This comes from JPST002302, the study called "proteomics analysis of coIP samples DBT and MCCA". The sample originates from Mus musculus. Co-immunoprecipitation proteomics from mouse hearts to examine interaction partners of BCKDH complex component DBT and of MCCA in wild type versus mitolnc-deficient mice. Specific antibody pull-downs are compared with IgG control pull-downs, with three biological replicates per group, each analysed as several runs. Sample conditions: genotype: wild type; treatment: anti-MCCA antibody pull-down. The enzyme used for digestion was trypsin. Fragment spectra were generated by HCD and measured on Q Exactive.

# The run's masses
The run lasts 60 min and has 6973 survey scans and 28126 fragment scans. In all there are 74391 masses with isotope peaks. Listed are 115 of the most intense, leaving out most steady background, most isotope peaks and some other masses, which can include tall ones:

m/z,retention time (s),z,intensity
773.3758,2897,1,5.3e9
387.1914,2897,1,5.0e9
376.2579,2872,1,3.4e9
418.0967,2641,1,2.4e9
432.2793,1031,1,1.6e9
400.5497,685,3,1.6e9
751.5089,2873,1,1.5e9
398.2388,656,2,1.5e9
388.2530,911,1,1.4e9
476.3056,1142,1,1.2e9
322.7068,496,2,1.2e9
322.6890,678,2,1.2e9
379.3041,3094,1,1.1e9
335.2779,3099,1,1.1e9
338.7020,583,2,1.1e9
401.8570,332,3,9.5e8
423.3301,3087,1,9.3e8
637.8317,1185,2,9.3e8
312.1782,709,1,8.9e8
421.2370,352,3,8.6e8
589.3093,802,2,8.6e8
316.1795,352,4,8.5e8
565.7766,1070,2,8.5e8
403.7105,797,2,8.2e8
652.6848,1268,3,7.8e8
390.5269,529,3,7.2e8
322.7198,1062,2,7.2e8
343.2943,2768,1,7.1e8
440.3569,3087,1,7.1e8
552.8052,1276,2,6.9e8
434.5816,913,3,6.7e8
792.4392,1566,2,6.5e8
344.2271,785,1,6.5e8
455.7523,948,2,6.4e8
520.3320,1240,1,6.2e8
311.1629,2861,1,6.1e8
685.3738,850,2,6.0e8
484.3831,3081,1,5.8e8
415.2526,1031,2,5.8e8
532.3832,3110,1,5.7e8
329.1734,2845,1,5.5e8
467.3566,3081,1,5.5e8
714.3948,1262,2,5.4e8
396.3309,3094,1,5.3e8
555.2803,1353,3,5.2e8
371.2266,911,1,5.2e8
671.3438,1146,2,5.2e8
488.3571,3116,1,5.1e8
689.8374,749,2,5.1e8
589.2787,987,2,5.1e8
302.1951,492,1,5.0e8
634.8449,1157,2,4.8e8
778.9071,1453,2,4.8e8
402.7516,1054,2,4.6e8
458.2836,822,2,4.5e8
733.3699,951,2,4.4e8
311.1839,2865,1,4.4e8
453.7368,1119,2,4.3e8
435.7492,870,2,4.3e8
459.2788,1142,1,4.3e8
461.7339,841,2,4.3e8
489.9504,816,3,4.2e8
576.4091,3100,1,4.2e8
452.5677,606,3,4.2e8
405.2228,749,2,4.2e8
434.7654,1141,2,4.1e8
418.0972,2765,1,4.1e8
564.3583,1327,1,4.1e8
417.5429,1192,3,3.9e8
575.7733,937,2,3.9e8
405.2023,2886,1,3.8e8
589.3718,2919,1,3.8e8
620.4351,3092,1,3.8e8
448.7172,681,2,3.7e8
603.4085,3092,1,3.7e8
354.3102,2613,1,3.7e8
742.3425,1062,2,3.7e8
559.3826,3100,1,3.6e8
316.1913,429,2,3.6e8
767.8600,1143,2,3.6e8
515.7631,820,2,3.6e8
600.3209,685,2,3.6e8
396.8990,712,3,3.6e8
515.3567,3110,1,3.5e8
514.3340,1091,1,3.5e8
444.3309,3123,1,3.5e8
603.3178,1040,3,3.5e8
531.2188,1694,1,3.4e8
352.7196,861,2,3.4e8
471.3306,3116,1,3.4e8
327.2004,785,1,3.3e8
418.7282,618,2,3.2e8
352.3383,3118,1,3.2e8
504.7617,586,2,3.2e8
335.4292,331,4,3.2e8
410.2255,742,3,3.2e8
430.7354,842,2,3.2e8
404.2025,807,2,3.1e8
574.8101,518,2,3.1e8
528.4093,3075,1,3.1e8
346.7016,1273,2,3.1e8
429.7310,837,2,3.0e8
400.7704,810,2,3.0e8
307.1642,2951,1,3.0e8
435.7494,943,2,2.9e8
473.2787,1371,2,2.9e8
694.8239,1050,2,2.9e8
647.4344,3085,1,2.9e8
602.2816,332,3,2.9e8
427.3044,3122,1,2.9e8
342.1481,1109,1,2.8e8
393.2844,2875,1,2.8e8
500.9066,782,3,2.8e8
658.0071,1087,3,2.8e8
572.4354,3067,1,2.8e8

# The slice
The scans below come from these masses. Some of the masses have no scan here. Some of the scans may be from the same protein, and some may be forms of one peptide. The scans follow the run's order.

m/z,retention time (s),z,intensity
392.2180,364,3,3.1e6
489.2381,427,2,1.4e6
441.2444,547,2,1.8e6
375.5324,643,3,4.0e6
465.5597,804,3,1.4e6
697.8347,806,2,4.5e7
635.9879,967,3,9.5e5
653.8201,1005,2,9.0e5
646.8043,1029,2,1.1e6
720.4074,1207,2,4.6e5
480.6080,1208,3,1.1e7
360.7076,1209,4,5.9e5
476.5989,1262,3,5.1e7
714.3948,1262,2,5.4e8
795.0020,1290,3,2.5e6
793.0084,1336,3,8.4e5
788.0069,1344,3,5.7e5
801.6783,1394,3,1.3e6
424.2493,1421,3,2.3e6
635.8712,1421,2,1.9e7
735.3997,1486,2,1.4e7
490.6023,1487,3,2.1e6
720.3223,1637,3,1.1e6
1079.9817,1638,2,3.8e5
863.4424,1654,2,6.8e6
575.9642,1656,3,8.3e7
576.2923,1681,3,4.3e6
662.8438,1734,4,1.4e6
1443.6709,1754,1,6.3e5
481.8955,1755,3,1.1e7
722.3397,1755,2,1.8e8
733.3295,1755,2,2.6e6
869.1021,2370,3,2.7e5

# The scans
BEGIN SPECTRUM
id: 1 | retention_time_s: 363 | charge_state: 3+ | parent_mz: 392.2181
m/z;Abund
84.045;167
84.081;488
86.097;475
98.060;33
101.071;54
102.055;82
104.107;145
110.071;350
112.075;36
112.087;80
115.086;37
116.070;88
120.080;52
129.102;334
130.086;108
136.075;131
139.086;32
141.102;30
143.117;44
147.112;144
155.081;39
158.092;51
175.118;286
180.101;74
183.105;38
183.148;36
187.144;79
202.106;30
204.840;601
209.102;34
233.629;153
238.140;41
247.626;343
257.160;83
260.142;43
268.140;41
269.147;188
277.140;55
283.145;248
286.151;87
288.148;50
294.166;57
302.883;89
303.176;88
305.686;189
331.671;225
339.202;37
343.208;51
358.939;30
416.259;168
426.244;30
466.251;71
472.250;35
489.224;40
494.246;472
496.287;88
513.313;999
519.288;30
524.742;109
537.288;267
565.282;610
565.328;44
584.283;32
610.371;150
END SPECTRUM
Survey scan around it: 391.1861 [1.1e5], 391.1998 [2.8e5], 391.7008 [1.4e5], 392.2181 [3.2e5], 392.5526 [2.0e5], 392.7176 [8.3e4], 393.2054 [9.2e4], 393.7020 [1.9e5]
Ion assignments: 175.118 -> y(1); 303.176 -> y(2); 416.259 -> y(3); 513.313 -> y(4); 257.160 -> y(4)++; 610.371 -> y(5); 305.686 -> y(5)++; 519.288 -> y(9)++; 294.166 -> b(2); 183.105 -> b(3)++; 494.246 -> b(4); 247.626 -> b(4)++; 565.282 -> b(5); 283.145 -> b(5)++; 331.671 -> b(6)++; 158.092 -> y(1)-NH3; 286.151 -> y(2)-NH3; 496.287 -> y(4)-NH3; 277.140 -> b(2)-NH3; 466.251 -> a(4); 537.288 -> a(5); 339.202 -> int PLQ; 84.045 -> imm. E-H2O; 86.097 -> imm. L/I; 101.071 -> imm. Q; 102.055 -> imm. E; 110.071 -> imm. H; 112.087 -> imm. R-NH3
Peptide matches:
* HRAEAPPLQR | 0.99
From: Interferon-inducible double-stranded RNA-dependent protein kinase activator A (Prkra, Q9WTX2)

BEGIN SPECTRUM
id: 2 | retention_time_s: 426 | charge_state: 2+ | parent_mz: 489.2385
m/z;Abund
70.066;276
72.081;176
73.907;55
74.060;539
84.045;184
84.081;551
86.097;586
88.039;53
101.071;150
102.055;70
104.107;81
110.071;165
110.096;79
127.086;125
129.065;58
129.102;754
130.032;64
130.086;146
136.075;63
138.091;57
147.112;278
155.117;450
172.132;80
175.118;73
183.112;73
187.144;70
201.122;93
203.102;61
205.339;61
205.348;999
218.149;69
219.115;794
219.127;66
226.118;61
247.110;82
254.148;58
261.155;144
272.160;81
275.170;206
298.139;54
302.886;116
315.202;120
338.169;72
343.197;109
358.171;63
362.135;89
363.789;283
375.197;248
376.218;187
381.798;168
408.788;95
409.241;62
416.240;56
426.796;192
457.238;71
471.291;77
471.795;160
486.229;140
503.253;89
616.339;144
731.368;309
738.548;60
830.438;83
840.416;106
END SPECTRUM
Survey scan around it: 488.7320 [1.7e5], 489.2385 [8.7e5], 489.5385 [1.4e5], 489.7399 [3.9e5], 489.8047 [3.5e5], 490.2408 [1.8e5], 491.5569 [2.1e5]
Ion assignments: 147.112 -> y(1); 261.155 -> y(2); 375.197 -> y(3); 503.253 -> y(4); 616.339 -> y(5); 731.368 -> y(6); 830.438 -> y(7); 247.110 -> b(2); 362.135 -> b(3); 129.102 -> y(1)-H2O; 130.086 -> y(1)-NH3; 358.171 -> y(3)-NH3; 486.229 -> y(4)-NH3; 183.112 -> b(2)-CH4SO; 298.139 -> b(3)-CH4SO; 219.115 -> a(2); 457.238 -> parent-CH4SO++; 72.081 -> imm. V; 84.045 -> imm. Q-NH3; 84.081 -> imm. K-NH3; 86.097 -> imm. L/I; 88.039 -> imm. D; 101.071 -> imm. Q
Peptide matches:
* M(ox)VDLQNNK | 0.99
From: Asporin (Aspn, Q99MQ4)

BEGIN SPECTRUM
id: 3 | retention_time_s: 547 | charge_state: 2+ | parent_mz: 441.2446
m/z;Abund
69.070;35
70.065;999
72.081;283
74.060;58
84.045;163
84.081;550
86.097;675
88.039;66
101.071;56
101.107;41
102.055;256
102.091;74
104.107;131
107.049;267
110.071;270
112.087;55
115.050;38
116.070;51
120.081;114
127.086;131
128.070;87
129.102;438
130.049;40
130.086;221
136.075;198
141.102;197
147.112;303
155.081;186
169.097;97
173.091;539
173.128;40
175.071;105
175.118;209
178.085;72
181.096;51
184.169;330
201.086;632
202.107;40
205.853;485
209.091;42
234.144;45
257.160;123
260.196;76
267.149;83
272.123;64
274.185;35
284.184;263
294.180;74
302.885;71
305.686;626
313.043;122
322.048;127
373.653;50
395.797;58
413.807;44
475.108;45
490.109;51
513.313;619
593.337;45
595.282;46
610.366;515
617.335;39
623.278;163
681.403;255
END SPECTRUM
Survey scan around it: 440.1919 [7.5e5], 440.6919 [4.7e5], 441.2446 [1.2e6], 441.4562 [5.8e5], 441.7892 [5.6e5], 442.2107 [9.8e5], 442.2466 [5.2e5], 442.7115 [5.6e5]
Relative to scan 1, this peptide measures about 293.16 Da lighter. The peaks in common include that scan's y(1), y(4), y(4)++, y(5) and y(5)++. Moved by the same mass: that scan's b(4) to 201.086 (b(2) here), b(5) to 272.123 (b(3) here).
Ion assignments: 175.118 -> y(1); 513.313 -> y(4); 257.160 -> y(4)++; 610.366 -> y(5); 305.686 -> y(5)++; 681.403 -> y(6); 201.086 -> b(2); 272.123 -> b(3); 593.337 -> y(5)-NH3; 173.091 -> a(2); 141.102 -> int AP-CO; 169.097 -> int AP; 70.065 -> imm. P; 84.045 -> imm. E-H2O; 86.097 -> imm. L/I; 101.071 -> imm. Q; 102.055 -> imm. E; 112.087 -> imm. R-NH3
Peptide matches:
* AEAPPLQR | 0.85
* none of these | 0.15
From: Interferon-inducible double-stranded RNA-dependent protein kinase activator A (Prkra, Q9WTX2)

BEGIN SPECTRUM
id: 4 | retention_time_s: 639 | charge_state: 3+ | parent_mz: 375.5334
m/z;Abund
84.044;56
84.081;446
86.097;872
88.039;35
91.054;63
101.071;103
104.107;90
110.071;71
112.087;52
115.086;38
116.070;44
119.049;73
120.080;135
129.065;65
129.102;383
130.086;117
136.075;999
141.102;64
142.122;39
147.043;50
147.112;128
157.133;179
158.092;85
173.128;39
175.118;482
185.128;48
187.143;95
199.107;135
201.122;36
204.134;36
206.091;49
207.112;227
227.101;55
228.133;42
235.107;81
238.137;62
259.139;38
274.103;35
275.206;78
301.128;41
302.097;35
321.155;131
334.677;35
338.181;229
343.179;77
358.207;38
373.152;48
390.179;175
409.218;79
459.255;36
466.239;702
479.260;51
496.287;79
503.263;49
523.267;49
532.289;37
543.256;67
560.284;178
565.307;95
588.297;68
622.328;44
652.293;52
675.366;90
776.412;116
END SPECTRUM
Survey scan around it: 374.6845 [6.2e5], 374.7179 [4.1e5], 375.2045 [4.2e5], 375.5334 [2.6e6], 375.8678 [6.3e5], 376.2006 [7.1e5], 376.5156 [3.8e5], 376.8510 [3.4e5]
Ion assignments: 175.118 -> y(1); 338.181 -> y(2); 409.218 -> y(3); 466.239 -> y(4); 565.307 -> y(5); 622.328 -> y(6); 390.179 -> b(3); 503.263 -> b(4); 560.284 -> b(5); 158.092 -> y(1)-NH3; 321.155 -> y(2)-NH3; 373.152 -> b(3)-NH3; 496.287 -> b(5)-CH4SO; 543.256 -> b(5)-NH3; 532.289 -> a(5); 101.071 -> int GA-CO; 129.065 -> int GA; 207.112 -> int AY-CO; 228.133 -> int NL; 235.107 -> int AY; 84.081 -> imm. K-NH3; 86.097 -> imm. L/I; 112.087 -> imm. R-NH3; 136.075 -> imm. Y
Peptide matches:
* KM(ox)NLGVGAYR | 0.99
From: Aspartate aminotransferase, mitochondrial (Got2, P05202)

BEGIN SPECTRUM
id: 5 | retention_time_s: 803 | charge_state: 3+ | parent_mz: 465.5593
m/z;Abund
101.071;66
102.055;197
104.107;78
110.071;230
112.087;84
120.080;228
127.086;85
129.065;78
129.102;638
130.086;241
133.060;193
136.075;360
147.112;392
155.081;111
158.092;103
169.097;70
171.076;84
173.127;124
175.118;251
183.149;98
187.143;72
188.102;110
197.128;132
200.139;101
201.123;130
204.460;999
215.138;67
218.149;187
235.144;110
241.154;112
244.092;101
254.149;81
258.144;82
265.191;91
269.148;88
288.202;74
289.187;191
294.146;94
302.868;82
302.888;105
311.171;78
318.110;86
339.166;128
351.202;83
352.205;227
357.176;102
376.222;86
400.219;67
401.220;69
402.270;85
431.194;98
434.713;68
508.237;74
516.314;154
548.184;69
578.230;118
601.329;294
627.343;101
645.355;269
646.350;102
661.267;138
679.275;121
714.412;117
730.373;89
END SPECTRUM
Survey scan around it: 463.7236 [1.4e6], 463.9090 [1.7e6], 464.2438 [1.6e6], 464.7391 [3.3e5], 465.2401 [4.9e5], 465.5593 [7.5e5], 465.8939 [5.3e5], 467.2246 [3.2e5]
Ion assignments: 147.112 -> y(1); 218.149 -> y(2); 289.187 -> y(3); 402.270 -> y(4); 516.314 -> y(5); 645.355 -> y(6); 431.194 -> b(4); 578.230 -> b(5); 679.275 -> b(6); 129.102 -> y(1)-H2O; 130.086 -> y(1)-NH3; 200.139 -> y(2)-H2O; 201.123 -> y(2)-NH3; 627.343 -> y(6)-H2O; 400.219 -> y(8)-H2O++; 661.267 -> b(6)-H2O; 183.149 -> a(2); 318.110 -> int PM(diox)G; 339.166 -> int ENL-H2O; 357.176 -> int ENL; 102.055 -> imm. E
Peptide matches:
* LPM(diox)GM(ox)TAENLAAK | 0.85
* none of these | 0.15
From: 3-ketoacyl-CoA thiolase, mitochondrial (Acaa2, Q8BWT1)

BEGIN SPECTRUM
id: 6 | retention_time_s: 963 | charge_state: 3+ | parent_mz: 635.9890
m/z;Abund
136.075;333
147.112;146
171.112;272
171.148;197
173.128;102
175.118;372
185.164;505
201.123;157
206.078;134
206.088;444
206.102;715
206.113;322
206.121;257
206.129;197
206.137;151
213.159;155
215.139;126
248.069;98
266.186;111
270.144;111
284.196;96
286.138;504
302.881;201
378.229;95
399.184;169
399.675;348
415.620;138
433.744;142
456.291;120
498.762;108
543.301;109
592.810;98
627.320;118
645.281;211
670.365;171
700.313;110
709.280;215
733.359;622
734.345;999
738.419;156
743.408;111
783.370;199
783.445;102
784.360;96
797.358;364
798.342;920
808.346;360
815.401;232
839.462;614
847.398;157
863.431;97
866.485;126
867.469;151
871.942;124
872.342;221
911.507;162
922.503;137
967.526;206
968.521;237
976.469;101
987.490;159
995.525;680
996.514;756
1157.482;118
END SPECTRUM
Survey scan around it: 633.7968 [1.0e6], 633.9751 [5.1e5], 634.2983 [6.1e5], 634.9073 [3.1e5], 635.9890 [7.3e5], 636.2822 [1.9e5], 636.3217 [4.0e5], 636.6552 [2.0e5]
Ion assignments: 175.118 -> y(1); 798.342 -> y(6); 399.675 -> y(6)++; 847.398 -> y(14)++; 213.159 -> b(2); 456.291 -> b(4); 738.419 -> b(7); 866.485 -> b(8); 433.744 -> b(8)++; 995.525 -> b(9); 734.345 -> y(6)-CH4SO; 976.469 -> y(8)-CH4SO; 815.401 -> y(14)-CH4SO++; 185.164 -> a(2); 967.526 -> a(9); 136.075 -> imm. Y; 968.521 -> a(9) isotope
Peptide matches:
* VLSRPNAQELPSM(ox)YQ(deam)R | 0.35
* VLSRPNAQ(deam)ELPSM(ox)YQR | 0.20
* VLSRPNAQELPSM(ox)YQR picked at isotope +1 | 0.10
* none of these | 0.35
From: Prohibitin-2 (Phb2, O35129), if the peptide is right

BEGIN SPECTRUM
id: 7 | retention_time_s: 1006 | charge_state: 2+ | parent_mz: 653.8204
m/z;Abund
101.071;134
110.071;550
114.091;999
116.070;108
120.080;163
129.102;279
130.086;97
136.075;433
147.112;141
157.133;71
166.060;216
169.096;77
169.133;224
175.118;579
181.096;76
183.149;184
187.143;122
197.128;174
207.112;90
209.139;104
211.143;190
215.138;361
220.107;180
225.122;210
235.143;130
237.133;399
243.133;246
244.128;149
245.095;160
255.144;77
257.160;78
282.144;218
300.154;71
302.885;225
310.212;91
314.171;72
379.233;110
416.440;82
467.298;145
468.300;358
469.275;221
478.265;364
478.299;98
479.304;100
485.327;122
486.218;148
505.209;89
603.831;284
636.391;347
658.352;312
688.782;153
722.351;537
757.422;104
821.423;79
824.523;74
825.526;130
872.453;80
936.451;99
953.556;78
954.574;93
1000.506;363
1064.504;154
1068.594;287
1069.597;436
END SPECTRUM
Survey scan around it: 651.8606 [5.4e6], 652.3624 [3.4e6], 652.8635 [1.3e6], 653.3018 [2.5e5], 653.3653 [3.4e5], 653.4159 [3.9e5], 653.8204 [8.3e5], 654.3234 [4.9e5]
Ion assignments: 147.112 -> y(1); 478.265 -> y(4); 722.351 -> y(6); 821.423 -> y(7); 936.451 -> y(8); 1064.504 -> y(10); 243.133 -> b(2); 300.154 -> b(3); 486.218 -> b(5); 129.102 -> y(1)-H2O; 130.086 -> y(1)-NH3; 658.352 -> y(6)-CH4SO; 757.422 -> y(7)-CH4SO; 872.453 -> y(8)-CH4SO; 1000.506 -> y(10)-CH4SO; 225.122 -> b(2)-H2O; 282.144 -> b(3)-H2O; 114.091 -> a(1); 215.138 -> a(2); 505.209 -> int PM(ox)PY; 136.075 -> imm. Y
Peptide matches:
* (ac)-VTGADVPM(ox)PYAK | 0.80
* (ac)-VTGADVP(ox)MPYAK | 0.05
* none of these | 0.15
From: Pyruvate dehydrogenase E1 component subunit beta, mitochondrial (Pdhb, Q9D051)

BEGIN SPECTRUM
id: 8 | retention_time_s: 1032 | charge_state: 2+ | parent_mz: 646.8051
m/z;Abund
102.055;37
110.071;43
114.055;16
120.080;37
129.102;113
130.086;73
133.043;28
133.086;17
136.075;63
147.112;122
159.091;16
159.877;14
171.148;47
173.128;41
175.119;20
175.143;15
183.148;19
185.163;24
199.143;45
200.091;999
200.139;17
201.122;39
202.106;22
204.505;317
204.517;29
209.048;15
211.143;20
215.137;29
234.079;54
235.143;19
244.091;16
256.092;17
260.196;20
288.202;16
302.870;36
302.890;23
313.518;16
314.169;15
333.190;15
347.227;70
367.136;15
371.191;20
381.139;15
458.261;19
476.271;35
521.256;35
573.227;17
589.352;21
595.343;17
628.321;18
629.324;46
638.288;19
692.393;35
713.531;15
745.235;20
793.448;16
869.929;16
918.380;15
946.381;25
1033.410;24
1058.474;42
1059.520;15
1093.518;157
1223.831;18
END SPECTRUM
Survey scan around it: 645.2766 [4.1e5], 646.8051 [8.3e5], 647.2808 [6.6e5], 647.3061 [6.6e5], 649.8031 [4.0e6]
Ion assignments: 147.112 -> y(1); 260.196 -> y(2); 347.227 -> y(3); 476.271 -> y(4); 114.055 -> b(1); 946.381 -> b(8); 1033.410 -> b(9); 129.102 -> y(1)-H2O; 130.086 -> y(1)-NH3; 458.261 -> y(4)-H2O; 314.169 -> a(3); 918.380 -> a(8); 638.288 -> parent-NH3++; 102.055 -> imm. E
Peptide matches:
* (+26)-SDLEAQM(ox)ESLK | 0.40
* none of these | 0.60

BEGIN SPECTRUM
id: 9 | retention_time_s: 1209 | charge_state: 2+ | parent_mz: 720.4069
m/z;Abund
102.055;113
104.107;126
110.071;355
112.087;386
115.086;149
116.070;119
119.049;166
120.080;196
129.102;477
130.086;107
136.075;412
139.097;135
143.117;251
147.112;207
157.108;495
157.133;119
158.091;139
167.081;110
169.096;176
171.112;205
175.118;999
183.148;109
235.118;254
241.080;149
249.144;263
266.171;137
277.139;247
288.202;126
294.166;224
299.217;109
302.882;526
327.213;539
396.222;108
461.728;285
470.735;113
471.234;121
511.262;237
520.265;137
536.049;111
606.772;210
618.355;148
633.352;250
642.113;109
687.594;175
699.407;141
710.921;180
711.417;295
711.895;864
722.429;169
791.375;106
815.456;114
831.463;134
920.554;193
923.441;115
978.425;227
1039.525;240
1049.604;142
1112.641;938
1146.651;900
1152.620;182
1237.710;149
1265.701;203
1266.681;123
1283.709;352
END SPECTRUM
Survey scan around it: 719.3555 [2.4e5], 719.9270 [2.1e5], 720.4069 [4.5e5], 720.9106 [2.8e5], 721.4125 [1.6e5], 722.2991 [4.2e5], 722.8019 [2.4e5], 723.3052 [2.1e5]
Ion assignments: 175.118 -> y(1); 288.202 -> y(2); 920.554 -> y(8); 1049.604 -> y(9); 1146.651 -> y(10); 1283.709 -> y(11); 294.166 -> b(2); 520.265 -> b(4); 470.735 -> b(8)++; 1039.525 -> b(9); 1152.620 -> b(10); 1265.701 -> b(11); 633.352 -> b(11)++; 157.108 -> y(1)-H2O; 158.091 -> y(1)-NH3; 1266.681 -> y(11)-NH3; 277.139 -> b(2)-NH3; 923.441 -> b(8)-NH3; 461.728 -> b(8)-H2O++; 511.262 -> b(9)-H2O++; 266.171 -> a(2); 1237.710 -> a(11); 711.417 -> parent-H2O++; 711.895 -> parent-NH3++; 143.117 -> int AV-CO; 171.112 -> int AV; 235.118 -> int HP; 102.055 -> imm. E; 110.071 -> imm. H; 112.087 -> imm. R-NH3; 136.075 -> imm. Y; 471.234 -> b(8)++ isotope
Peptide matches:
* RHPEYAVSVLLR | 0.99
From: Albumin (ALB, P02769, Bos taurus), a common contaminant

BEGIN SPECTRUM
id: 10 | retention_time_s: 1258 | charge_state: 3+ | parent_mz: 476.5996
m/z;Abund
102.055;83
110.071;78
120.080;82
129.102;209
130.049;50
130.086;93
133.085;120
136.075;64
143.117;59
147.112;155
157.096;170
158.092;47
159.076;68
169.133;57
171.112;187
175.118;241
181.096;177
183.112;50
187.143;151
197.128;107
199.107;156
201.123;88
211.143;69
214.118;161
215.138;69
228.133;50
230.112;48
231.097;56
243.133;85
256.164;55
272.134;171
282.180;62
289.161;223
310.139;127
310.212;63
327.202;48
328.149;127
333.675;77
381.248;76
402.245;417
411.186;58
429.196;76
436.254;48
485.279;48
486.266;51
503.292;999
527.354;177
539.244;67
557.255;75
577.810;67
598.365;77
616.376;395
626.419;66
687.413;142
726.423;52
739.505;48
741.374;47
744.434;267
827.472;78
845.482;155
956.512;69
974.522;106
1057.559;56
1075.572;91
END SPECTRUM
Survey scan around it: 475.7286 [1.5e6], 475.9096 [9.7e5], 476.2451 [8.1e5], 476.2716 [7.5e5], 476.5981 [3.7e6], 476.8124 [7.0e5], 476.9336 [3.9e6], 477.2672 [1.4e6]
Ion assignments: 175.118 -> y(1); 289.161 -> y(2); 402.245 -> y(3); 503.292 -> y(4); 616.376 -> y(5); 687.413 -> y(6); 744.434 -> y(7); 845.482 -> y(8); 974.522 -> y(9); 1075.572 -> y(10); 157.096 -> b(2); 256.164 -> b(3); 741.374 -> b(8); 158.092 -> y(1)-NH3; 272.134 -> y(2)-NH3; 485.279 -> y(4)-H2O; 486.266 -> y(4)-NH3; 598.365 -> y(5)-H2O; 726.423 -> y(7)-H2O; 827.472 -> y(8)-H2O; 956.512 -> y(9)-H2O; 1057.559 -> y(10)-H2O; 577.810 -> y(11)-H2O++; 436.254 -> b(5)-H2O; 129.102 -> a(2); 159.076 -> int TG; 169.133 -> int VP-CO; 171.112 -> int PT-CO; 181.096 -> int PT-H2O; 187.143 -> int LT-CO; 197.128 -> int VP; 199.107 -> int PT; 215.138 -> int LT; 228.133 -> int LN; 230.112 -> int TGA; 231.097 -> int TE; 310.139 -> int PTE-H2O; 328.149 -> int PTE; 429.196 -> int PTET; 557.255 -> int PTETGA; 102.055 -> imm. E
Peptide matches:
* VGVPTETGALTLNR | 0.99
From: 3-ketoacyl-CoA thiolase, mitochondrial (Acaa2, Q8BWT1)

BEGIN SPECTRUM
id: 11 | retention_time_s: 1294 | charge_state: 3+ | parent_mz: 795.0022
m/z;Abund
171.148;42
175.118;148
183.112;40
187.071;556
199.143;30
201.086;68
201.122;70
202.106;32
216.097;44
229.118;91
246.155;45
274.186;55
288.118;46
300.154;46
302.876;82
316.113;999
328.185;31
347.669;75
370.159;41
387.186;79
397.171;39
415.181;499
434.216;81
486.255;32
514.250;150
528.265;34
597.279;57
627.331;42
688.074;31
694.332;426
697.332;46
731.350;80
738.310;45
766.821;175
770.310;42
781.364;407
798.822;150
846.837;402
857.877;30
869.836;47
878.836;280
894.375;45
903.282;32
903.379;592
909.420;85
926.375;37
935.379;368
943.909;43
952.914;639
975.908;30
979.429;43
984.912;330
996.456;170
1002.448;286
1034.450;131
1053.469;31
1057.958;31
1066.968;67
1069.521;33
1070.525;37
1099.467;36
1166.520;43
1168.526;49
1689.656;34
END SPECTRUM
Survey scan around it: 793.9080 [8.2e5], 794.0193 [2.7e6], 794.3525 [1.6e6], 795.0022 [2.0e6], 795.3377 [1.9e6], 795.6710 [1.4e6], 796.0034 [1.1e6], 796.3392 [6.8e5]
Ion assignments: 175.118 -> y(1); 274.186 -> y(2); 434.216 -> y(3); 597.279 -> y(4); 694.332 -> y(5); 347.669 -> y(5)++; 781.364 -> y(6); 909.420 -> y(7); 996.456 -> y(8); 770.310 -> y(13)++; 798.822 -> y(14)++; 878.836 -> y(15)++; 935.379 -> y(16)++; 984.912 -> y(17)++; 1034.450 -> y(18)++; 187.071 -> b(2); 316.113 -> b(3); 415.181 -> b(4); 514.250 -> b(5); 627.331 -> b(6); 1002.448 -> b(10); 1689.656 -> b(16); 979.429 -> y(8)-NH3; 1166.520 -> y(10)-CH4SO; 738.310 -> y(13)-CH4SO++; 766.821 -> y(14)-CH4SO++; 846.837 -> y(15)-CH4SO++; 869.836 -> y(15)-H2O++; 903.379 -> y(16)-CH4SO++; 926.375 -> y(16)-H2O++; 952.914 -> y(17)-CH4SO++; 975.908 -> y(17)-H2O++; 397.171 -> b(4)-H2O; 288.118 -> a(3); 387.186 -> a(4); 486.255 -> a(5); 171.148 -> int VV-CO; 199.143 -> int VV; 201.086 -> int AE; 201.122 -> int EV-CO; 216.097 -> int SQ; 229.118 -> int EV; 300.154 -> int AEV; 328.185 -> int EVV
Peptide matches:
* DAEVVLC(cam)GGTESM(ox)SQSPYC(cam)VR with a sodium ion in place of a proton (+21.982 Da) (unlocalised) | 0.90
From: 3-ketoacyl-CoA thiolase, mitochondrial (Acaa2, Q8BWT1)

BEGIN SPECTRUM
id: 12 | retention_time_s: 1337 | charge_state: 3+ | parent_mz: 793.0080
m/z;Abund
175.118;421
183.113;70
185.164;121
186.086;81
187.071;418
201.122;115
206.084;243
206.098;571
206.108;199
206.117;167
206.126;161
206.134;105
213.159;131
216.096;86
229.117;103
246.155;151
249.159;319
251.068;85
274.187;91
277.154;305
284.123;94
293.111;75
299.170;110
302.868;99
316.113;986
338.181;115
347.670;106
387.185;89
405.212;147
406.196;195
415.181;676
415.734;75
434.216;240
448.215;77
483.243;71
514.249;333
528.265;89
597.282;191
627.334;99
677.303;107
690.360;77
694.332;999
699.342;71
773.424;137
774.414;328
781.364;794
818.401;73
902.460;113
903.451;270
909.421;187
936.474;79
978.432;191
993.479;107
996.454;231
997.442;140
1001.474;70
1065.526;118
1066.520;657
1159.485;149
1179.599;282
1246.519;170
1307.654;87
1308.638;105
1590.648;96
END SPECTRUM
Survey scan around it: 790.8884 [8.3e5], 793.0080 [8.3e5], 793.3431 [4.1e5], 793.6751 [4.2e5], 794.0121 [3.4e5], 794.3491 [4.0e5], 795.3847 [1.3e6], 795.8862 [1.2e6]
Compared with scan 11, this peptide measures about 5.98 Da lighter. Recurring here: that scan's y(2), y(3), y(4), y(5), y(5)++, y(6), y(7) and y(8).
Ion assignments: 175.118 -> y(1); 274.187 -> y(2); 434.216 -> y(3); 597.282 -> y(4); 694.332 -> y(5); 347.670 -> y(5)++; 781.364 -> y(6); 909.421 -> y(7); 996.454 -> y(8); 1159.485 -> y(9); 1246.519 -> y(10); 1590.648 -> y(14); 187.071 -> b(2); 316.113 -> b(3); 415.181 -> b(4); 514.249 -> b(5); 627.334 -> b(6); 677.303 -> y(5)-NH3; 387.185 -> a(4); 185.164 -> int VL-CO; 201.122 -> int EV-CO; 213.159 -> int VL; 216.096 -> int SQ; 229.117 -> int EV; 251.068 -> int SM(diox)
Peptide matches:
* DAEVVLC(cam)GGTESM(diox)SQSPYC(cam)VR | 0.90
From: 3-ketoacyl-CoA thiolase, mitochondrial (Acaa2, Q8BWT1)

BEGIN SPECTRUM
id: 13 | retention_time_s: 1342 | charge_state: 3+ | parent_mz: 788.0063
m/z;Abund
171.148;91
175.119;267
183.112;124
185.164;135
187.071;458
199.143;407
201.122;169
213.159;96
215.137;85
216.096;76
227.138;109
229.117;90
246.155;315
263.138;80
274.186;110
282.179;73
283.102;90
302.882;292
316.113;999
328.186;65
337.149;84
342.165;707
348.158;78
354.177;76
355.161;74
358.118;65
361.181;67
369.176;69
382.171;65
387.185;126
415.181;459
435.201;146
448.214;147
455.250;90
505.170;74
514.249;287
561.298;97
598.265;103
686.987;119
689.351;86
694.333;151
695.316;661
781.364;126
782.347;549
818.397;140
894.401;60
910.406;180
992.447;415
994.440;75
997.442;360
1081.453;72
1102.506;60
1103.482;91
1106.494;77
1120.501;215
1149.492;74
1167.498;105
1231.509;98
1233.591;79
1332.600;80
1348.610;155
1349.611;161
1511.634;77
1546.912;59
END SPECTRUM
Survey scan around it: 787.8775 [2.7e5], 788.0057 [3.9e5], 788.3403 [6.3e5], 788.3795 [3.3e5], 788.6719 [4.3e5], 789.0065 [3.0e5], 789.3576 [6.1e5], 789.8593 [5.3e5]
Against scan 11, the neutral mass is about 20.99 Da lighter. Shared peaks include scan 11's b(2), b(3), b(4), b(5), y(1), y(2), y(5) and y(6).
Ion assignments: 175.119 -> y(1); 274.186 -> y(2); 694.333 -> y(5); 781.364 -> y(6); 910.406 -> y(7); 997.442 -> y(8); 1231.509 -> y(10); 187.071 -> b(2); 316.113 -> b(3); 415.181 -> b(4); 514.249 -> b(5); 1511.634 -> y(14)-CH4SO; 387.185 -> a(4); 216.096 -> int GGT; 328.186 -> int EVV
Peptide matches:
* DAEVVLC(cam)GGTESM(ox)SQ(deam)SPYC(cam)VR | 0.80
* none of these | 0.20
From: 3-ketoacyl-CoA thiolase, mitochondrial (Acaa2, Q8BWT1), if the peptide is right

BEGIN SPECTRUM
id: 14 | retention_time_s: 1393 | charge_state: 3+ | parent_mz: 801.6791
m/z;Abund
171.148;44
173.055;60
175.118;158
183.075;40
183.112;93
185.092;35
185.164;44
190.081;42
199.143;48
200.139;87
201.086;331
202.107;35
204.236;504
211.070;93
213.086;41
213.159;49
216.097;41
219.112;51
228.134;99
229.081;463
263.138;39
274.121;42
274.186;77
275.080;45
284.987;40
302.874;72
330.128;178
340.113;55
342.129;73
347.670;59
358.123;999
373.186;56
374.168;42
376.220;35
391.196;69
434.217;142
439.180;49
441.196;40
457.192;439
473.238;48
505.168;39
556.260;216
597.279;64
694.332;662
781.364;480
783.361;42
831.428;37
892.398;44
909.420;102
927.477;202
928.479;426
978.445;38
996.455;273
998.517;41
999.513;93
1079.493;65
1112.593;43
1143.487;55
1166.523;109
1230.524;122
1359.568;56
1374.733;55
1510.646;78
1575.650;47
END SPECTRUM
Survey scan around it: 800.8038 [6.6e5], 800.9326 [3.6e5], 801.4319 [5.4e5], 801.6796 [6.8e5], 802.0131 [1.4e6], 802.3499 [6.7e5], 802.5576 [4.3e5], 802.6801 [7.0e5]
Compared with scan 11, the neutral mass is about 20.03 Da heavier. The peaks in common include scan 11's y(2), y(3), y(4), y(5), y(5)++, y(6), y(7) and y(8).
Ion assignments: 175.118 -> y(1); 274.186 -> y(2); 434.217 -> y(3); 597.279 -> y(4); 694.332 -> y(5); 347.670 -> y(5)++; 781.364 -> y(6); 909.420 -> y(7); 996.455 -> y(8); 1143.487 -> y(9); 1230.524 -> y(10); 1359.568 -> y(11); 229.081 -> b(2); 358.123 -> b(3); 457.192 -> b(4); 556.260 -> b(5); 892.398 -> y(7)-NH3; 978.445 -> y(8)-H2O; 1079.493 -> y(9)-CH4SO; 1166.523 -> y(10)-CH4SO; 1510.646 -> y(14)-CH4SO; 211.070 -> b(2)-H2O; 340.113 -> b(3)-H2O; 439.180 -> b(4)-H2O; 201.086 -> a(2); 330.128 -> a(3); 171.148 -> int VV-CO; 185.092 -> int SP; 185.164 -> int VL-CO; 199.143 -> int VV; 213.159 -> int VL; 216.097 -> int SQ; 274.121 -> int LC(cam); 275.080 -> int C(cam)GG; 373.186 -> int VLC(cam)
Peptide matches:
* (ac)-DAEVVLC(cam)GGTESM(ox)SQSPYC(cam)VR | 0.85
* none of these | 0.15
From: 3-ketoacyl-CoA thiolase, mitochondrial (Acaa2, Q8BWT1)

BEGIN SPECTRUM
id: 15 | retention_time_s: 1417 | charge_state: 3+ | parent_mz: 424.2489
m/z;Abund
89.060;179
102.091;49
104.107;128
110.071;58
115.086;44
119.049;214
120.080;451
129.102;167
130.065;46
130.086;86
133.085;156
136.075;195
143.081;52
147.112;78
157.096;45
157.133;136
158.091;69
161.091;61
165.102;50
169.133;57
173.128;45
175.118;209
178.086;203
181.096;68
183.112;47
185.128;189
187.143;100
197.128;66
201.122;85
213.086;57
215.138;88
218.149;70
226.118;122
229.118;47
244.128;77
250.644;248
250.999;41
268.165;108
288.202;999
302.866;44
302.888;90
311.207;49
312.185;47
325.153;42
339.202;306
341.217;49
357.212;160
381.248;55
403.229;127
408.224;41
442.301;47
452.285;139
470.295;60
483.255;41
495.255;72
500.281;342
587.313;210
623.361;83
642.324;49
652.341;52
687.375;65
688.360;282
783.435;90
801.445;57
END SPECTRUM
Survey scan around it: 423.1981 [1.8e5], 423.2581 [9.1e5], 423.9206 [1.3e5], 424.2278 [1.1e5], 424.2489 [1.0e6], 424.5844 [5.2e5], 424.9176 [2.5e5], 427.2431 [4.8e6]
Ion assignments: 175.118 -> y(1); 288.202 -> y(2); 403.229 -> y(3); 500.281 -> y(4); 250.644 -> y(4)++; 587.313 -> y(5); 688.360 -> y(6); 801.445 -> y(7); 185.128 -> b(2); 357.212 -> b(4); 470.295 -> b(5); 158.091 -> y(1)-NH3; 483.255 -> y(4)-NH3; 783.435 -> y(7)-H2O; 339.202 -> b(4)-H2O; 452.285 -> b(5)-H2O; 157.133 -> a(2); 442.301 -> a(5); 115.086 -> int AA-CO; 143.081 -> int AA; 187.143 -> int TI-CO; 197.128 -> int TI-H2O; 201.122 -> int DL-CO; 213.086 -> int PD; 215.138 -> int TI; 226.118 -> int AAT-H2O; 229.118 -> int DL; 244.128 -> int AAT
Peptide matches:
* IAATILTSPDLR | 0.99
From: Aspartate aminotransferase, mitochondrial (Got2, P05202)

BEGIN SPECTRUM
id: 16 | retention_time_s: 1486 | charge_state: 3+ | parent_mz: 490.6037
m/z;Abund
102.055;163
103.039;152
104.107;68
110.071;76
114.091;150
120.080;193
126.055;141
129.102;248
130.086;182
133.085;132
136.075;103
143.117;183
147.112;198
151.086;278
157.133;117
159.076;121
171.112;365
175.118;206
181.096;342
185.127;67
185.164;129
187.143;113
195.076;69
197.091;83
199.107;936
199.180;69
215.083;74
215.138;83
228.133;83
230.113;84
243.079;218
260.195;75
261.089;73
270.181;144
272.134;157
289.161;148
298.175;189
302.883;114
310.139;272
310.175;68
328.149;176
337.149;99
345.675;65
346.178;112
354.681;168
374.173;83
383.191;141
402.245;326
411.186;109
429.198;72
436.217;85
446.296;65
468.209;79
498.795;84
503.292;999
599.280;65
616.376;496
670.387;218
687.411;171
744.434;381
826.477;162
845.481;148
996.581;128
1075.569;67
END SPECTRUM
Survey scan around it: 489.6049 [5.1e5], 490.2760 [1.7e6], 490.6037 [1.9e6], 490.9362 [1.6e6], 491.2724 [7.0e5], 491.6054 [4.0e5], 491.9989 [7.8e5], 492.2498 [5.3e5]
Against scan 10, this peptide measures about 42.01 Da heavier. Recurring here: that scan's y(2), y(3), y(4), y(5), y(6), y(7), y(8) and y(10). Shifted by that mass: that scan's b(2) to 199.107, b(3) to 298.175.
Ion assignments: 175.118 -> y(1); 289.161 -> y(2); 402.245 -> y(3); 503.292 -> y(4); 616.376 -> y(5); 687.411 -> y(6); 744.434 -> y(7); 845.481 -> y(8); 1075.569 -> y(10); 199.107 -> b(2); 298.175 -> b(3); 272.134 -> y(2)-NH3; 670.387 -> y(6)-NH3; 181.096 -> b(2)-H2O; 114.091 -> a(1); 171.112 -> a(2); 270.181 -> a(3); 157.133 -> int AL-CO; 159.076 -> int TG; 185.127 -> int AL; 187.143 -> int LT-CO; 215.138 -> int LT; 228.133 -> int LN; 230.113 -> int TGA; 310.139 -> int PTE-H2O; 328.149 -> int PTE; 429.198 -> int PTET; 102.055 -> imm. E
Peptide matches:
* (ac)-VGVPTETGALTLNR | 0.85
* none of these | 0.15
From: 3-ketoacyl-CoA thiolase, mitochondrial (Acaa2, Q8BWT1)

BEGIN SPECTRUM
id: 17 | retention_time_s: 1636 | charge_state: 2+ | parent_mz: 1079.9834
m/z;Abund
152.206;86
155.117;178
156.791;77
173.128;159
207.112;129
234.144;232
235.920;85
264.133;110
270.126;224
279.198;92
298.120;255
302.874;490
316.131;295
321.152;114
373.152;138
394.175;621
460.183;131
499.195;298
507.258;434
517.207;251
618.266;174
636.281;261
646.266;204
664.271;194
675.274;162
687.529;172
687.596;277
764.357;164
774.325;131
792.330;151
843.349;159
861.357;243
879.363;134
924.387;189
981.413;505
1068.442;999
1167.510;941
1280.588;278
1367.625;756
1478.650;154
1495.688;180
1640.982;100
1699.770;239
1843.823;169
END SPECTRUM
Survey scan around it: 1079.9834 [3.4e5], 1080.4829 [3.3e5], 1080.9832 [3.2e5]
Ion assignments: 234.144 -> y(2); 394.175 -> y(3); 507.258 -> y(4); 764.357 -> y(6); 924.387 -> y(7); 981.413 -> y(8); 1068.442 -> y(9); 1167.510 -> y(10); 1280.588 -> y(11); 1367.625 -> y(12); 1495.688 -> y(13); 1699.770 -> y(15); 1843.823 -> y(17); 316.131 -> b(2); 373.152 -> b(3); 460.183 -> b(4); 517.207 -> b(5); 664.271 -> b(6); 792.330 -> b(7); 879.363 -> b(8); 1478.650 -> y(13)-NH3; 298.120 -> b(2)-H2O; 499.195 -> b(5)-H2O; 646.266 -> b(6)-H2O; 774.325 -> b(7)-H2O; 861.357 -> b(8)-H2O; 636.281 -> a(6)
Peptide matches:
* (ac)-LC(cam)GSGFQSIVSGC(cam)QEIC(cam)SK | 0.85
* none of these | 0.15
From: 3-ketoacyl-CoA thiolase, mitochondrial (Acaa2, Q8BWT1)

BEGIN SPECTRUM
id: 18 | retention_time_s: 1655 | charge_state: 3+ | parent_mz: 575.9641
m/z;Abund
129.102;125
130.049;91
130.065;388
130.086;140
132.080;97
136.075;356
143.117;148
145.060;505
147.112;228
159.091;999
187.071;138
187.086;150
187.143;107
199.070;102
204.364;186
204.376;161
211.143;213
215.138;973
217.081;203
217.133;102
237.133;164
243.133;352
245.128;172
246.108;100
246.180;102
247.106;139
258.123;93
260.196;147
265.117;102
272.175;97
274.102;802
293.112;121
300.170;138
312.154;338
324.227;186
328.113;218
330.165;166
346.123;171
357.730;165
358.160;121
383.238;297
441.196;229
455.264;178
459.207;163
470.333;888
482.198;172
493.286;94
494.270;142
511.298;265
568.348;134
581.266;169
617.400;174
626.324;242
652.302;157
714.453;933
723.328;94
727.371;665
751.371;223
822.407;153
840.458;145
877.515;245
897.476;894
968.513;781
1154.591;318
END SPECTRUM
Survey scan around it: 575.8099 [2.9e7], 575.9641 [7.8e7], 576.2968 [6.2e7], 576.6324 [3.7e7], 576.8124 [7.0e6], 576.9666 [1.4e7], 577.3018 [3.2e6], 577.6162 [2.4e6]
Ion assignments: 147.112 -> y(1); 246.180 -> y(2); 383.238 -> y(3); 511.298 -> y(4); 626.324 -> y(5); 727.371 -> y(6); 840.458 -> y(7); 897.476 -> y(8); 968.513 -> y(9); 1154.591 -> y(10); 243.133 -> b(2); 358.160 -> b(3); 459.207 -> b(4); 129.102 -> y(1)-H2O; 130.086 -> y(1)-NH3; 493.286 -> y(4)-H2O; 494.270 -> y(4)-NH3; 441.196 -> b(4)-H2O; 215.138 -> a(2); 330.165 -> a(3); 199.070 -> int DT-H2O; 217.081 -> int DT; 237.133 -> int HV; 258.123 -> int WA; 272.175 -> int LW-CO; 300.170 -> int LW; 328.113 -> int EDT-H2O; 346.123 -> int EDT; 482.198 -> int TDQH; 159.091 -> imm. W
Peptide matches:
* LEDTLWAGLTDQHVK | 0.99
From: 3-ketoacyl-CoA thiolase, mitochondrial (Acaa2, Q8BWT1)
Further peaks fit a co-eluting peptide: SGEYPFPLIK (2+), giving 145.060 -> b(2); 260.196 -> y(2); 274.102 -> b(3); 470.333 -> y(4); 617.400 -> y(5); 714.453 -> y(6); 877.515 -> y(7)

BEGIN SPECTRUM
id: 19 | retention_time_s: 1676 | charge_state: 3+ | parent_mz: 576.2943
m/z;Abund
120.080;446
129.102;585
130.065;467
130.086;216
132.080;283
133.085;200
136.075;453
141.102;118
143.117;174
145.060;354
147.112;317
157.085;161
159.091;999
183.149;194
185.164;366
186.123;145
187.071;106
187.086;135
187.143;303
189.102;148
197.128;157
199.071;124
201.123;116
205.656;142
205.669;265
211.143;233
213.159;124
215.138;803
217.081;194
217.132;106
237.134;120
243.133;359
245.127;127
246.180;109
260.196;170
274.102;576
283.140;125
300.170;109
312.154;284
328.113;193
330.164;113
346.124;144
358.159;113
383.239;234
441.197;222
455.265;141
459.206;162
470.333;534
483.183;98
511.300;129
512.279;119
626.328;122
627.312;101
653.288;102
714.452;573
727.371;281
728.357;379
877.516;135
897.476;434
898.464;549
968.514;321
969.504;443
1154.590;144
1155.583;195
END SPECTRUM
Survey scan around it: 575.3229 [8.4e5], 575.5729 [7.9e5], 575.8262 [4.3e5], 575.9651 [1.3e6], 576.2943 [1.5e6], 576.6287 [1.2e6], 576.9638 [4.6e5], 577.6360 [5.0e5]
Ion assignments: 147.112 -> y(1); 246.180 -> y(2); 383.239 -> y(3); 511.300 -> y(4); 626.328 -> y(5); 727.371 -> y(6); 897.476 -> y(8); 968.514 -> y(9); 1154.590 -> y(10); 243.133 -> b(2); 358.159 -> b(3); 459.206 -> b(4); 129.102 -> y(1)-H2O; 130.086 -> y(1)-NH3; 441.197 -> b(4)-H2O; 215.138 -> a(2); 330.164 -> a(3); 328.113 -> int EDT-H2O; 346.124 -> int EDT; 159.091 -> imm. W
Peptide matches:
* LEDTLWAGLTDQHVK picked at isotope +1 | 0.80
* LEDTLWAGLTDQ(deam)HVK | 0.05
* none of these | 0.15
From: 3-ketoacyl-CoA thiolase, mitochondrial (Acaa2, Q8BWT1)

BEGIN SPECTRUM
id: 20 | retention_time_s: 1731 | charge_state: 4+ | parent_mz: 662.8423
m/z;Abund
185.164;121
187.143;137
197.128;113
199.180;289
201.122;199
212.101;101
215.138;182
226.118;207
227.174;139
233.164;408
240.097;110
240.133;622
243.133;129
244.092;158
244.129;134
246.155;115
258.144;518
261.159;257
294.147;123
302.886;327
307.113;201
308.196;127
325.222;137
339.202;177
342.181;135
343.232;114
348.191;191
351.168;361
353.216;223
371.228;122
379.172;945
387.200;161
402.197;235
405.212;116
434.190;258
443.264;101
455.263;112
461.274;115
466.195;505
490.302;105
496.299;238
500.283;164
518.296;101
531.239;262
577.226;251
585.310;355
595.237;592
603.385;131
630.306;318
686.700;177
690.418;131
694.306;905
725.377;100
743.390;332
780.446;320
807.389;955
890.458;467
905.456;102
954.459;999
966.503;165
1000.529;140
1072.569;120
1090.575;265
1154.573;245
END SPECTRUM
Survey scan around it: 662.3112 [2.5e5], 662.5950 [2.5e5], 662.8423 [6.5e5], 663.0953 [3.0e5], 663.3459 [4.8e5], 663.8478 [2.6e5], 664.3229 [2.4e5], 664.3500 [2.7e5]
Ion assignments: 246.155 -> y(2); 496.299 -> y(4); 780.446 -> y(7); 244.129 -> b(2); 1072.569 -> y(19)-H2O++; 226.118 -> b(2)-H2O; 339.202 -> b(3)-H2O; 954.459 -> b(17)-NH3++
Peptide matches:
* DKLEYFEERPFAAASIGQVHLAR picked at isotope +1 | 0.15
* DKLEYFEER(cit)PFAAASIGQVHLAR | 0.10
* DKLEYFEERPFAAASIGQ(deam)VHLAR | 0.05
* none of these | 0.70
From: Atypical kinase COQ8A, mitochondrial (Coq8a, Q60936), if the peptide is right

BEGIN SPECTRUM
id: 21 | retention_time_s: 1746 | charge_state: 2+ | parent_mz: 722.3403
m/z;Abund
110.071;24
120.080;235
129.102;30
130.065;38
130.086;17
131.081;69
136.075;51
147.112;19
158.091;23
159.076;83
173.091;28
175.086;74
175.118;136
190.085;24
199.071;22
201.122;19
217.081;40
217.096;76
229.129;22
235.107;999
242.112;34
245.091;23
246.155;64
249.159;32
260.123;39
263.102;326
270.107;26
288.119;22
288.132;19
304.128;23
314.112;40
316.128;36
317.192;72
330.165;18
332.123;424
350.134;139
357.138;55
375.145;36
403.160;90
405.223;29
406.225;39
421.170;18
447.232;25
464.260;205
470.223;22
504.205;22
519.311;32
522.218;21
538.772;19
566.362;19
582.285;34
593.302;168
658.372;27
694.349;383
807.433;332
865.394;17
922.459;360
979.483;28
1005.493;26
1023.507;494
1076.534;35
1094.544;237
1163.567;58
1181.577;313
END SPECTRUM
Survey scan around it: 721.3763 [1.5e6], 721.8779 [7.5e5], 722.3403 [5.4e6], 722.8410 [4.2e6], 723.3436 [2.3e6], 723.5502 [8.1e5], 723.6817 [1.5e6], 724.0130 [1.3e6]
Ion assignments: 175.118 -> y(1); 246.155 -> y(2); 317.192 -> y(3); 464.260 -> y(4); 593.302 -> y(5); 694.349 -> y(6); 807.433 -> y(7); 922.459 -> y(8); 1023.507 -> y(9); 1094.544 -> y(10); 1181.577 -> y(11); 263.102 -> b(2); 350.134 -> b(3); 421.170 -> b(4); 522.218 -> b(5); 158.091 -> y(1)-NH3; 229.129 -> y(2)-NH3; 447.232 -> y(4)-NH3; 1005.493 -> y(9)-H2O; 1076.534 -> y(10)-H2O; 538.772 -> y(10)-H2O++; 1163.567 -> y(11)-H2O; 582.285 -> y(11)-H2O++; 245.091 -> b(2)-H2O; 332.123 -> b(3)-H2O; 403.160 -> b(4)-H2O; 504.205 -> b(5)-H2O; 235.107 -> a(2); 131.081 -> int SA-CO; 159.076 -> int SA; 173.091 -> int AT; 199.071 -> int TD-H2O; 217.081 -> int TD; 242.112 -> int SAT-H2O; 260.123 -> int SAT; 270.107 -> int ATD-H2O; 288.119 -> int ATD; 330.165 -> int TDL; 120.080 -> imm. F
Peptide matches:
* DFSATDLTEFAAR | 0.99
From: 3-ketoacyl-CoA thiolase, mitochondrial (Acaa2, Q8BWT1)

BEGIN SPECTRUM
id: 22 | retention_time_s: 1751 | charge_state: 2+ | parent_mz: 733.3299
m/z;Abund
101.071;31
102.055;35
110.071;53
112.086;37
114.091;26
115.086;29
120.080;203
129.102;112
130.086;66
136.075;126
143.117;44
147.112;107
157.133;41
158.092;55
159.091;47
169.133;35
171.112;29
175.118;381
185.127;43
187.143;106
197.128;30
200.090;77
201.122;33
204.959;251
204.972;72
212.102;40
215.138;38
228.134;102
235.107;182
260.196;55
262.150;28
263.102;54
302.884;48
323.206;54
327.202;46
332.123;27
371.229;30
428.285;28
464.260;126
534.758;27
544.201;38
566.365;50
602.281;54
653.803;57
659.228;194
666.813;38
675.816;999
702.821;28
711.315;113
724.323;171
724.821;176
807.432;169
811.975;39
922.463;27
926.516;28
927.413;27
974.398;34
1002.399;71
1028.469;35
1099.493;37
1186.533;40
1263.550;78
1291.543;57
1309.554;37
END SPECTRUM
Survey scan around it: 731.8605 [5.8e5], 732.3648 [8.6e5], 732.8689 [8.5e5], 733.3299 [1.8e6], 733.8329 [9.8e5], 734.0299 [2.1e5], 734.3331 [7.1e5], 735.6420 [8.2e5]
Ion assignments: no assignments
Peptide matches: not identified

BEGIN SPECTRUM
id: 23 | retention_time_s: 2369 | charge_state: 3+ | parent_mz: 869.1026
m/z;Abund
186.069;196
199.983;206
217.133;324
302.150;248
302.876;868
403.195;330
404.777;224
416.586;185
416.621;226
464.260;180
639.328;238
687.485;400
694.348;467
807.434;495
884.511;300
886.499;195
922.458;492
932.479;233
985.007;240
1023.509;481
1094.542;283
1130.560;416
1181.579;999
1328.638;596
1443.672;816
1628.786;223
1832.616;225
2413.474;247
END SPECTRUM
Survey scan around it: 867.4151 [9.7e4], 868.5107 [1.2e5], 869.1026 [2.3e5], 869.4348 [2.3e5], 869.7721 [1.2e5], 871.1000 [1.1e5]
Against scan 21, this peptide measures about 1161.62 Da heavier. Shared peaks include that scan's y(4), y(6), y(7), y(8), y(9), y(10) and y(11).
Ion assignments: 464.260 -> y(4); 694.348 -> y(6); 807.434 -> y(7); 922.458 -> y(8); 1023.509 -> y(9); 1094.542 -> y(10); 1181.579 -> y(11); 1328.638 -> y(12); 1443.672 -> y(13); 1628.786 -> y(14); 985.007 -> y(18)++; 1130.560 -> y(21)++; 403.195 -> b(4); 639.328 -> b(12)++; 302.150 -> int PFG
Peptide matches:
* TPFGAYGGLLK(cam)DFSATDLTEFAAR | 0.90
From: 3-ketoacyl-CoA thiolase, mitochondrial (Acaa2, Q8BWT1)

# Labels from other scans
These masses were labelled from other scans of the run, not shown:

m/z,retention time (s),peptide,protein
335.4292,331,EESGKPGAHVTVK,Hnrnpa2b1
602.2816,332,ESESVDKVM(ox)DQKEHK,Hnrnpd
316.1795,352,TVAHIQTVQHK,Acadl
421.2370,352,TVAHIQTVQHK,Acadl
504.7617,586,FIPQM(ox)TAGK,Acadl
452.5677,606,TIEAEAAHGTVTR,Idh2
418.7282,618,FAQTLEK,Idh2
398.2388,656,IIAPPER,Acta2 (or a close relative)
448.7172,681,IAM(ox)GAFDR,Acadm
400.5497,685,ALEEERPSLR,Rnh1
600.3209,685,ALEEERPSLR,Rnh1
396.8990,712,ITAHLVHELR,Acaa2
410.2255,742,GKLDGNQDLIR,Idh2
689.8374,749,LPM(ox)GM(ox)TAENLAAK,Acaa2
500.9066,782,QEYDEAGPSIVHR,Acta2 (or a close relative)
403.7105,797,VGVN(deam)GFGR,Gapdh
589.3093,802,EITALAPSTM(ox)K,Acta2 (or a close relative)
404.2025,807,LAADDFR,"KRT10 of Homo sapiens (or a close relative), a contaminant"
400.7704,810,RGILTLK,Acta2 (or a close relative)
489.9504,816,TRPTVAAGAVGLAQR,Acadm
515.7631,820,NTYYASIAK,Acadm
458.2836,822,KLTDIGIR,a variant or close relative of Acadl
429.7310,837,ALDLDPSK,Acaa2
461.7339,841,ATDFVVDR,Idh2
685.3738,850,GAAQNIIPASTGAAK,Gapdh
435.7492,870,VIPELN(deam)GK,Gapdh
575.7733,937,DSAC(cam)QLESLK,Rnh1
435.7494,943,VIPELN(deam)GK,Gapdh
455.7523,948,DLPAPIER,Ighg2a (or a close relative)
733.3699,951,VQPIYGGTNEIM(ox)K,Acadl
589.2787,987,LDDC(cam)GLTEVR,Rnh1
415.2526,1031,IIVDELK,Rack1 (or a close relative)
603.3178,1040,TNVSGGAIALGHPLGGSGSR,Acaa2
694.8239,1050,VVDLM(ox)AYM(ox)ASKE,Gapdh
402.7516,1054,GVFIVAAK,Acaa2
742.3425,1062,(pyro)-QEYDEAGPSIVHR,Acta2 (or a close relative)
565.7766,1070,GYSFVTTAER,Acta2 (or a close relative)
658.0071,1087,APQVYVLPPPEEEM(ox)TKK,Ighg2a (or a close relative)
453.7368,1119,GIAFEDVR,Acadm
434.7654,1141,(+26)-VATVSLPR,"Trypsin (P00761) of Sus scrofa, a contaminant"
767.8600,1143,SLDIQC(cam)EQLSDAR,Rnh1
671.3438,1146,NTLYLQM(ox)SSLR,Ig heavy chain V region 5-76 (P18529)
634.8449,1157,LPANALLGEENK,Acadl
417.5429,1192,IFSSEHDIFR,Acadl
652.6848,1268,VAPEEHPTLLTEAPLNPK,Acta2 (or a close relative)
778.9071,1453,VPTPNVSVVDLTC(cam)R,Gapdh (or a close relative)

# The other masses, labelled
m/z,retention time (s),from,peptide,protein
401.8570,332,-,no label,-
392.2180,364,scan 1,HRAEAPPLQR,Prkra
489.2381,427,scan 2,M(ox)VDLQNNK,Aspn
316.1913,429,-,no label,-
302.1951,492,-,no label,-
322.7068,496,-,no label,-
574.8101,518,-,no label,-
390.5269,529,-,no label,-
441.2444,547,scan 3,AEAPPLQR,Prkra
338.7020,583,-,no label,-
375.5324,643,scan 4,KM(ox)NLGVGAYR,Got2
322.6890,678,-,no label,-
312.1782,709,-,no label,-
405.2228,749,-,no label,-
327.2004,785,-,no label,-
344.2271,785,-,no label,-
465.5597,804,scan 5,LPM(diox)GM(ox)TAENLAAK,Acaa2
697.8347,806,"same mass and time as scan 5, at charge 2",LPM(diox)GM(ox)TAENLAAK,Acaa2
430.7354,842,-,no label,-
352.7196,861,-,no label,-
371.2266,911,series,"probably a PEG-type polymer or detergent, in a series with steps of C2H4O",-
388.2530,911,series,"probably a PEG-type polymer or detergent, in a series with steps of C2H4O",-
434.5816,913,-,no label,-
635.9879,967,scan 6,VLSRPNAQELPSM(ox)YQ(deam)R (only a guess),"Phb2, if the peptide is right"
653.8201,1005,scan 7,(ac)-VTGADVPM(ox)PYAK (site uncertain),Pdhb
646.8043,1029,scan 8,(+26)-SDLEAQM(ox)ESLK (only a guess),-
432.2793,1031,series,"probably a PEG-type polymer or detergent, in a series with steps of C2H4O",-
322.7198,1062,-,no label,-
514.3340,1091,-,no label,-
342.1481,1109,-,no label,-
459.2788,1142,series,"probably a PEG-type polymer or detergent, in a series with steps of C2H4O",-
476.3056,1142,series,"probably a PEG-type polymer or detergent, in a series with steps of C2H4O",-
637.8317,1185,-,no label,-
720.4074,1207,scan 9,RHPEYAVSVLLR,"ALB of Bos taurus, a contaminant"
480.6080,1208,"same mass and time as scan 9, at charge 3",RHPEYAVSVLLR,"ALB of Bos taurus, a contaminant"
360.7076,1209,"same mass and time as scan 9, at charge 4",RHPEYAVSVLLR,"ALB of Bos taurus, a contaminant"
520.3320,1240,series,"probably a PEG-type polymer or detergent, in a series with steps of C2H4O",-
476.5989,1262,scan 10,VGVPTETGALTLNR,Acaa2
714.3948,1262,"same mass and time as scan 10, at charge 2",VGVPTETGALTLNR,Acaa2
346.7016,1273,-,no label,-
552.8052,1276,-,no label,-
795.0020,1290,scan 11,"DAEVVLC(cam)GGTESM(ox)SQSPYC(cam)VR and a sodium ion in place of a proton (+21.982 Da), position not fixed by the fragments",Acaa2
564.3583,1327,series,"probably a PEG-type polymer or detergent, in a series with steps of C2H4O",-
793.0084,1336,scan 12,DAEVVLC(cam)GGTESM(diox)SQSPYC(cam)VR,Acaa2
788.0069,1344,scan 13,DAEVVLC(cam)GGTESM(ox)SQ(deam)SPYC(cam)VR (uncertain),"Acaa2, if the peptide is right"
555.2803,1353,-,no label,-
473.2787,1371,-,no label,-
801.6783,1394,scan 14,(ac)-DAEVVLC(cam)GGTESM(ox)SQSPYC(cam)VR,Acaa2
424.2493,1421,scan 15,IAATILTSPDLR,Got2
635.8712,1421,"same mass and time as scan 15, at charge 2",IAATILTSPDLR,Got2
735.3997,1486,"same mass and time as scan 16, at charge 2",(ac)-VGVPTETGALTLNR,Acaa2
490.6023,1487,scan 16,(ac)-VGVPTETGALTLNR,Acaa2
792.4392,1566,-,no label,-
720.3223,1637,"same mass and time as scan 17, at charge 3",(ac)-LC(cam)GSGFQSIVSGC(cam)QEIC(cam)SK,Acaa2
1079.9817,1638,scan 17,(ac)-LC(cam)GSGFQSIVSGC(cam)QEIC(cam)SK,Acaa2
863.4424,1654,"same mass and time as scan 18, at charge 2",LEDTLWAGLTDQHVK,Acaa2
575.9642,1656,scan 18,LEDTLWAGLTDQHVK,Acaa2
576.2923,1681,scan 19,LEDTLWAGLTDQHVK picked at isotope +1 (uncertain),Acaa2
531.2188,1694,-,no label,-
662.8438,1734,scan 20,DKLEYFEERPFAAASIGQVHLAR picked at isotope +1 (only a guess),"Coq8a, if the peptide is right"
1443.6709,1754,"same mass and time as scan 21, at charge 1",DFSATDLTEFAAR,Acaa2
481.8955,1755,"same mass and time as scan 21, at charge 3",DFSATDLTEFAAR,Acaa2
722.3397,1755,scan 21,DFSATDLTEFAAR,Acaa2
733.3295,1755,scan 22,no label,-
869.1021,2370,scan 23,TPFGAYGGLLK(cam)DFSATDLTEFAAR,Acaa2
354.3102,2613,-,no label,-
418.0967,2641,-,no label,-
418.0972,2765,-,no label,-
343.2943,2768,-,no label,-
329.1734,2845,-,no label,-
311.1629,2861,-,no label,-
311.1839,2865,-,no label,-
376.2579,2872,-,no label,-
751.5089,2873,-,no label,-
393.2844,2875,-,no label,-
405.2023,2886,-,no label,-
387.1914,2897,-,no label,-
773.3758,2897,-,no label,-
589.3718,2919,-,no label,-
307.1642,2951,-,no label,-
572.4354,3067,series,"probably a PEG-type polymer or detergent, in a series with steps of C2H4O",-
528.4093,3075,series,"probably a PEG-type polymer or detergent, in a series with steps of C2H4O",-
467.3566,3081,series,"probably a PEG-type polymer or detergent, in a series with steps of C2H4O",-
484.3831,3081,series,"probably a PEG-type polymer or detergent, in a series with steps of C2H4O",-
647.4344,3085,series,"probably a PEG-type polymer or detergent, in a series with steps of C2H4O",-
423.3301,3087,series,"probably a PEG-type polymer or detergent, in a series with steps of C2H4O",-
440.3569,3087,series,"probably a PEG-type polymer or detergent, in a series with steps of C2H4O",-
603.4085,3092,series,"probably a PEG-type polymer or detergent, in a series with steps of C2H4O",-
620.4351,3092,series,"probably a PEG-type polymer or detergent, in a series with steps of C2H4O",-
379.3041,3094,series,"probably a PEG-type polymer or detergent, in a series with steps of C2H4O",-
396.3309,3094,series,"probably a PEG-type polymer or detergent, in a series with steps of C2H4O",-
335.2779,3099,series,"probably a PEG-type polymer or detergent, in a series with steps of C2H4O",-
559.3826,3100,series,"probably a PEG-type polymer or detergent, in a series with steps of C2H4O",-
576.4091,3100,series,"probably a PEG-type polymer or detergent, in a series with steps of C2H4O",-
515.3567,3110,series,"probably a PEG-type polymer or detergent, in a series with steps of C2H4O",-
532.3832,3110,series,"probably a PEG-type polymer or detergent, in a series with steps of C2H4O",-
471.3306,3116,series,"probably a PEG-type polymer or detergent, in a series with steps of C2H4O",-
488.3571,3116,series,"probably a PEG-type polymer or detergent, in a series with steps of C2H4O",-
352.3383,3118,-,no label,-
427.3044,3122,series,"probably a PEG-type polymer or detergent, in a series with steps of C2H4O",-
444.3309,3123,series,"probably a PEG-type polymer or detergent, in a series with steps of C2H4O",-

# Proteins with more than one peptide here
- Scans 1 and 3: 2 peptides of Interferon-inducible double-stranded RNA-dependent protein kinase activator A (Prkra, Q9WTX2). These scans cover residues 6-15 of its 313 residues.
- Scans 4 and 15: 2 peptides of Aspartate aminotransferase, mitochondrial (Got2, P05202). These scans cover residues 59-68 and 326-337 of its 430 residues.
- Scans 5, 10, 11, 12, 14, 16, 17, 18, 19, 21 and 23: 7 peptides of 3-ketoacyl-CoA thiolase, mitochondrial (Acaa2, Q8BWT1). These scans cover residues 15-38, 77-130 and 144-171 of its 397 residues. Scan 13 may belong here too.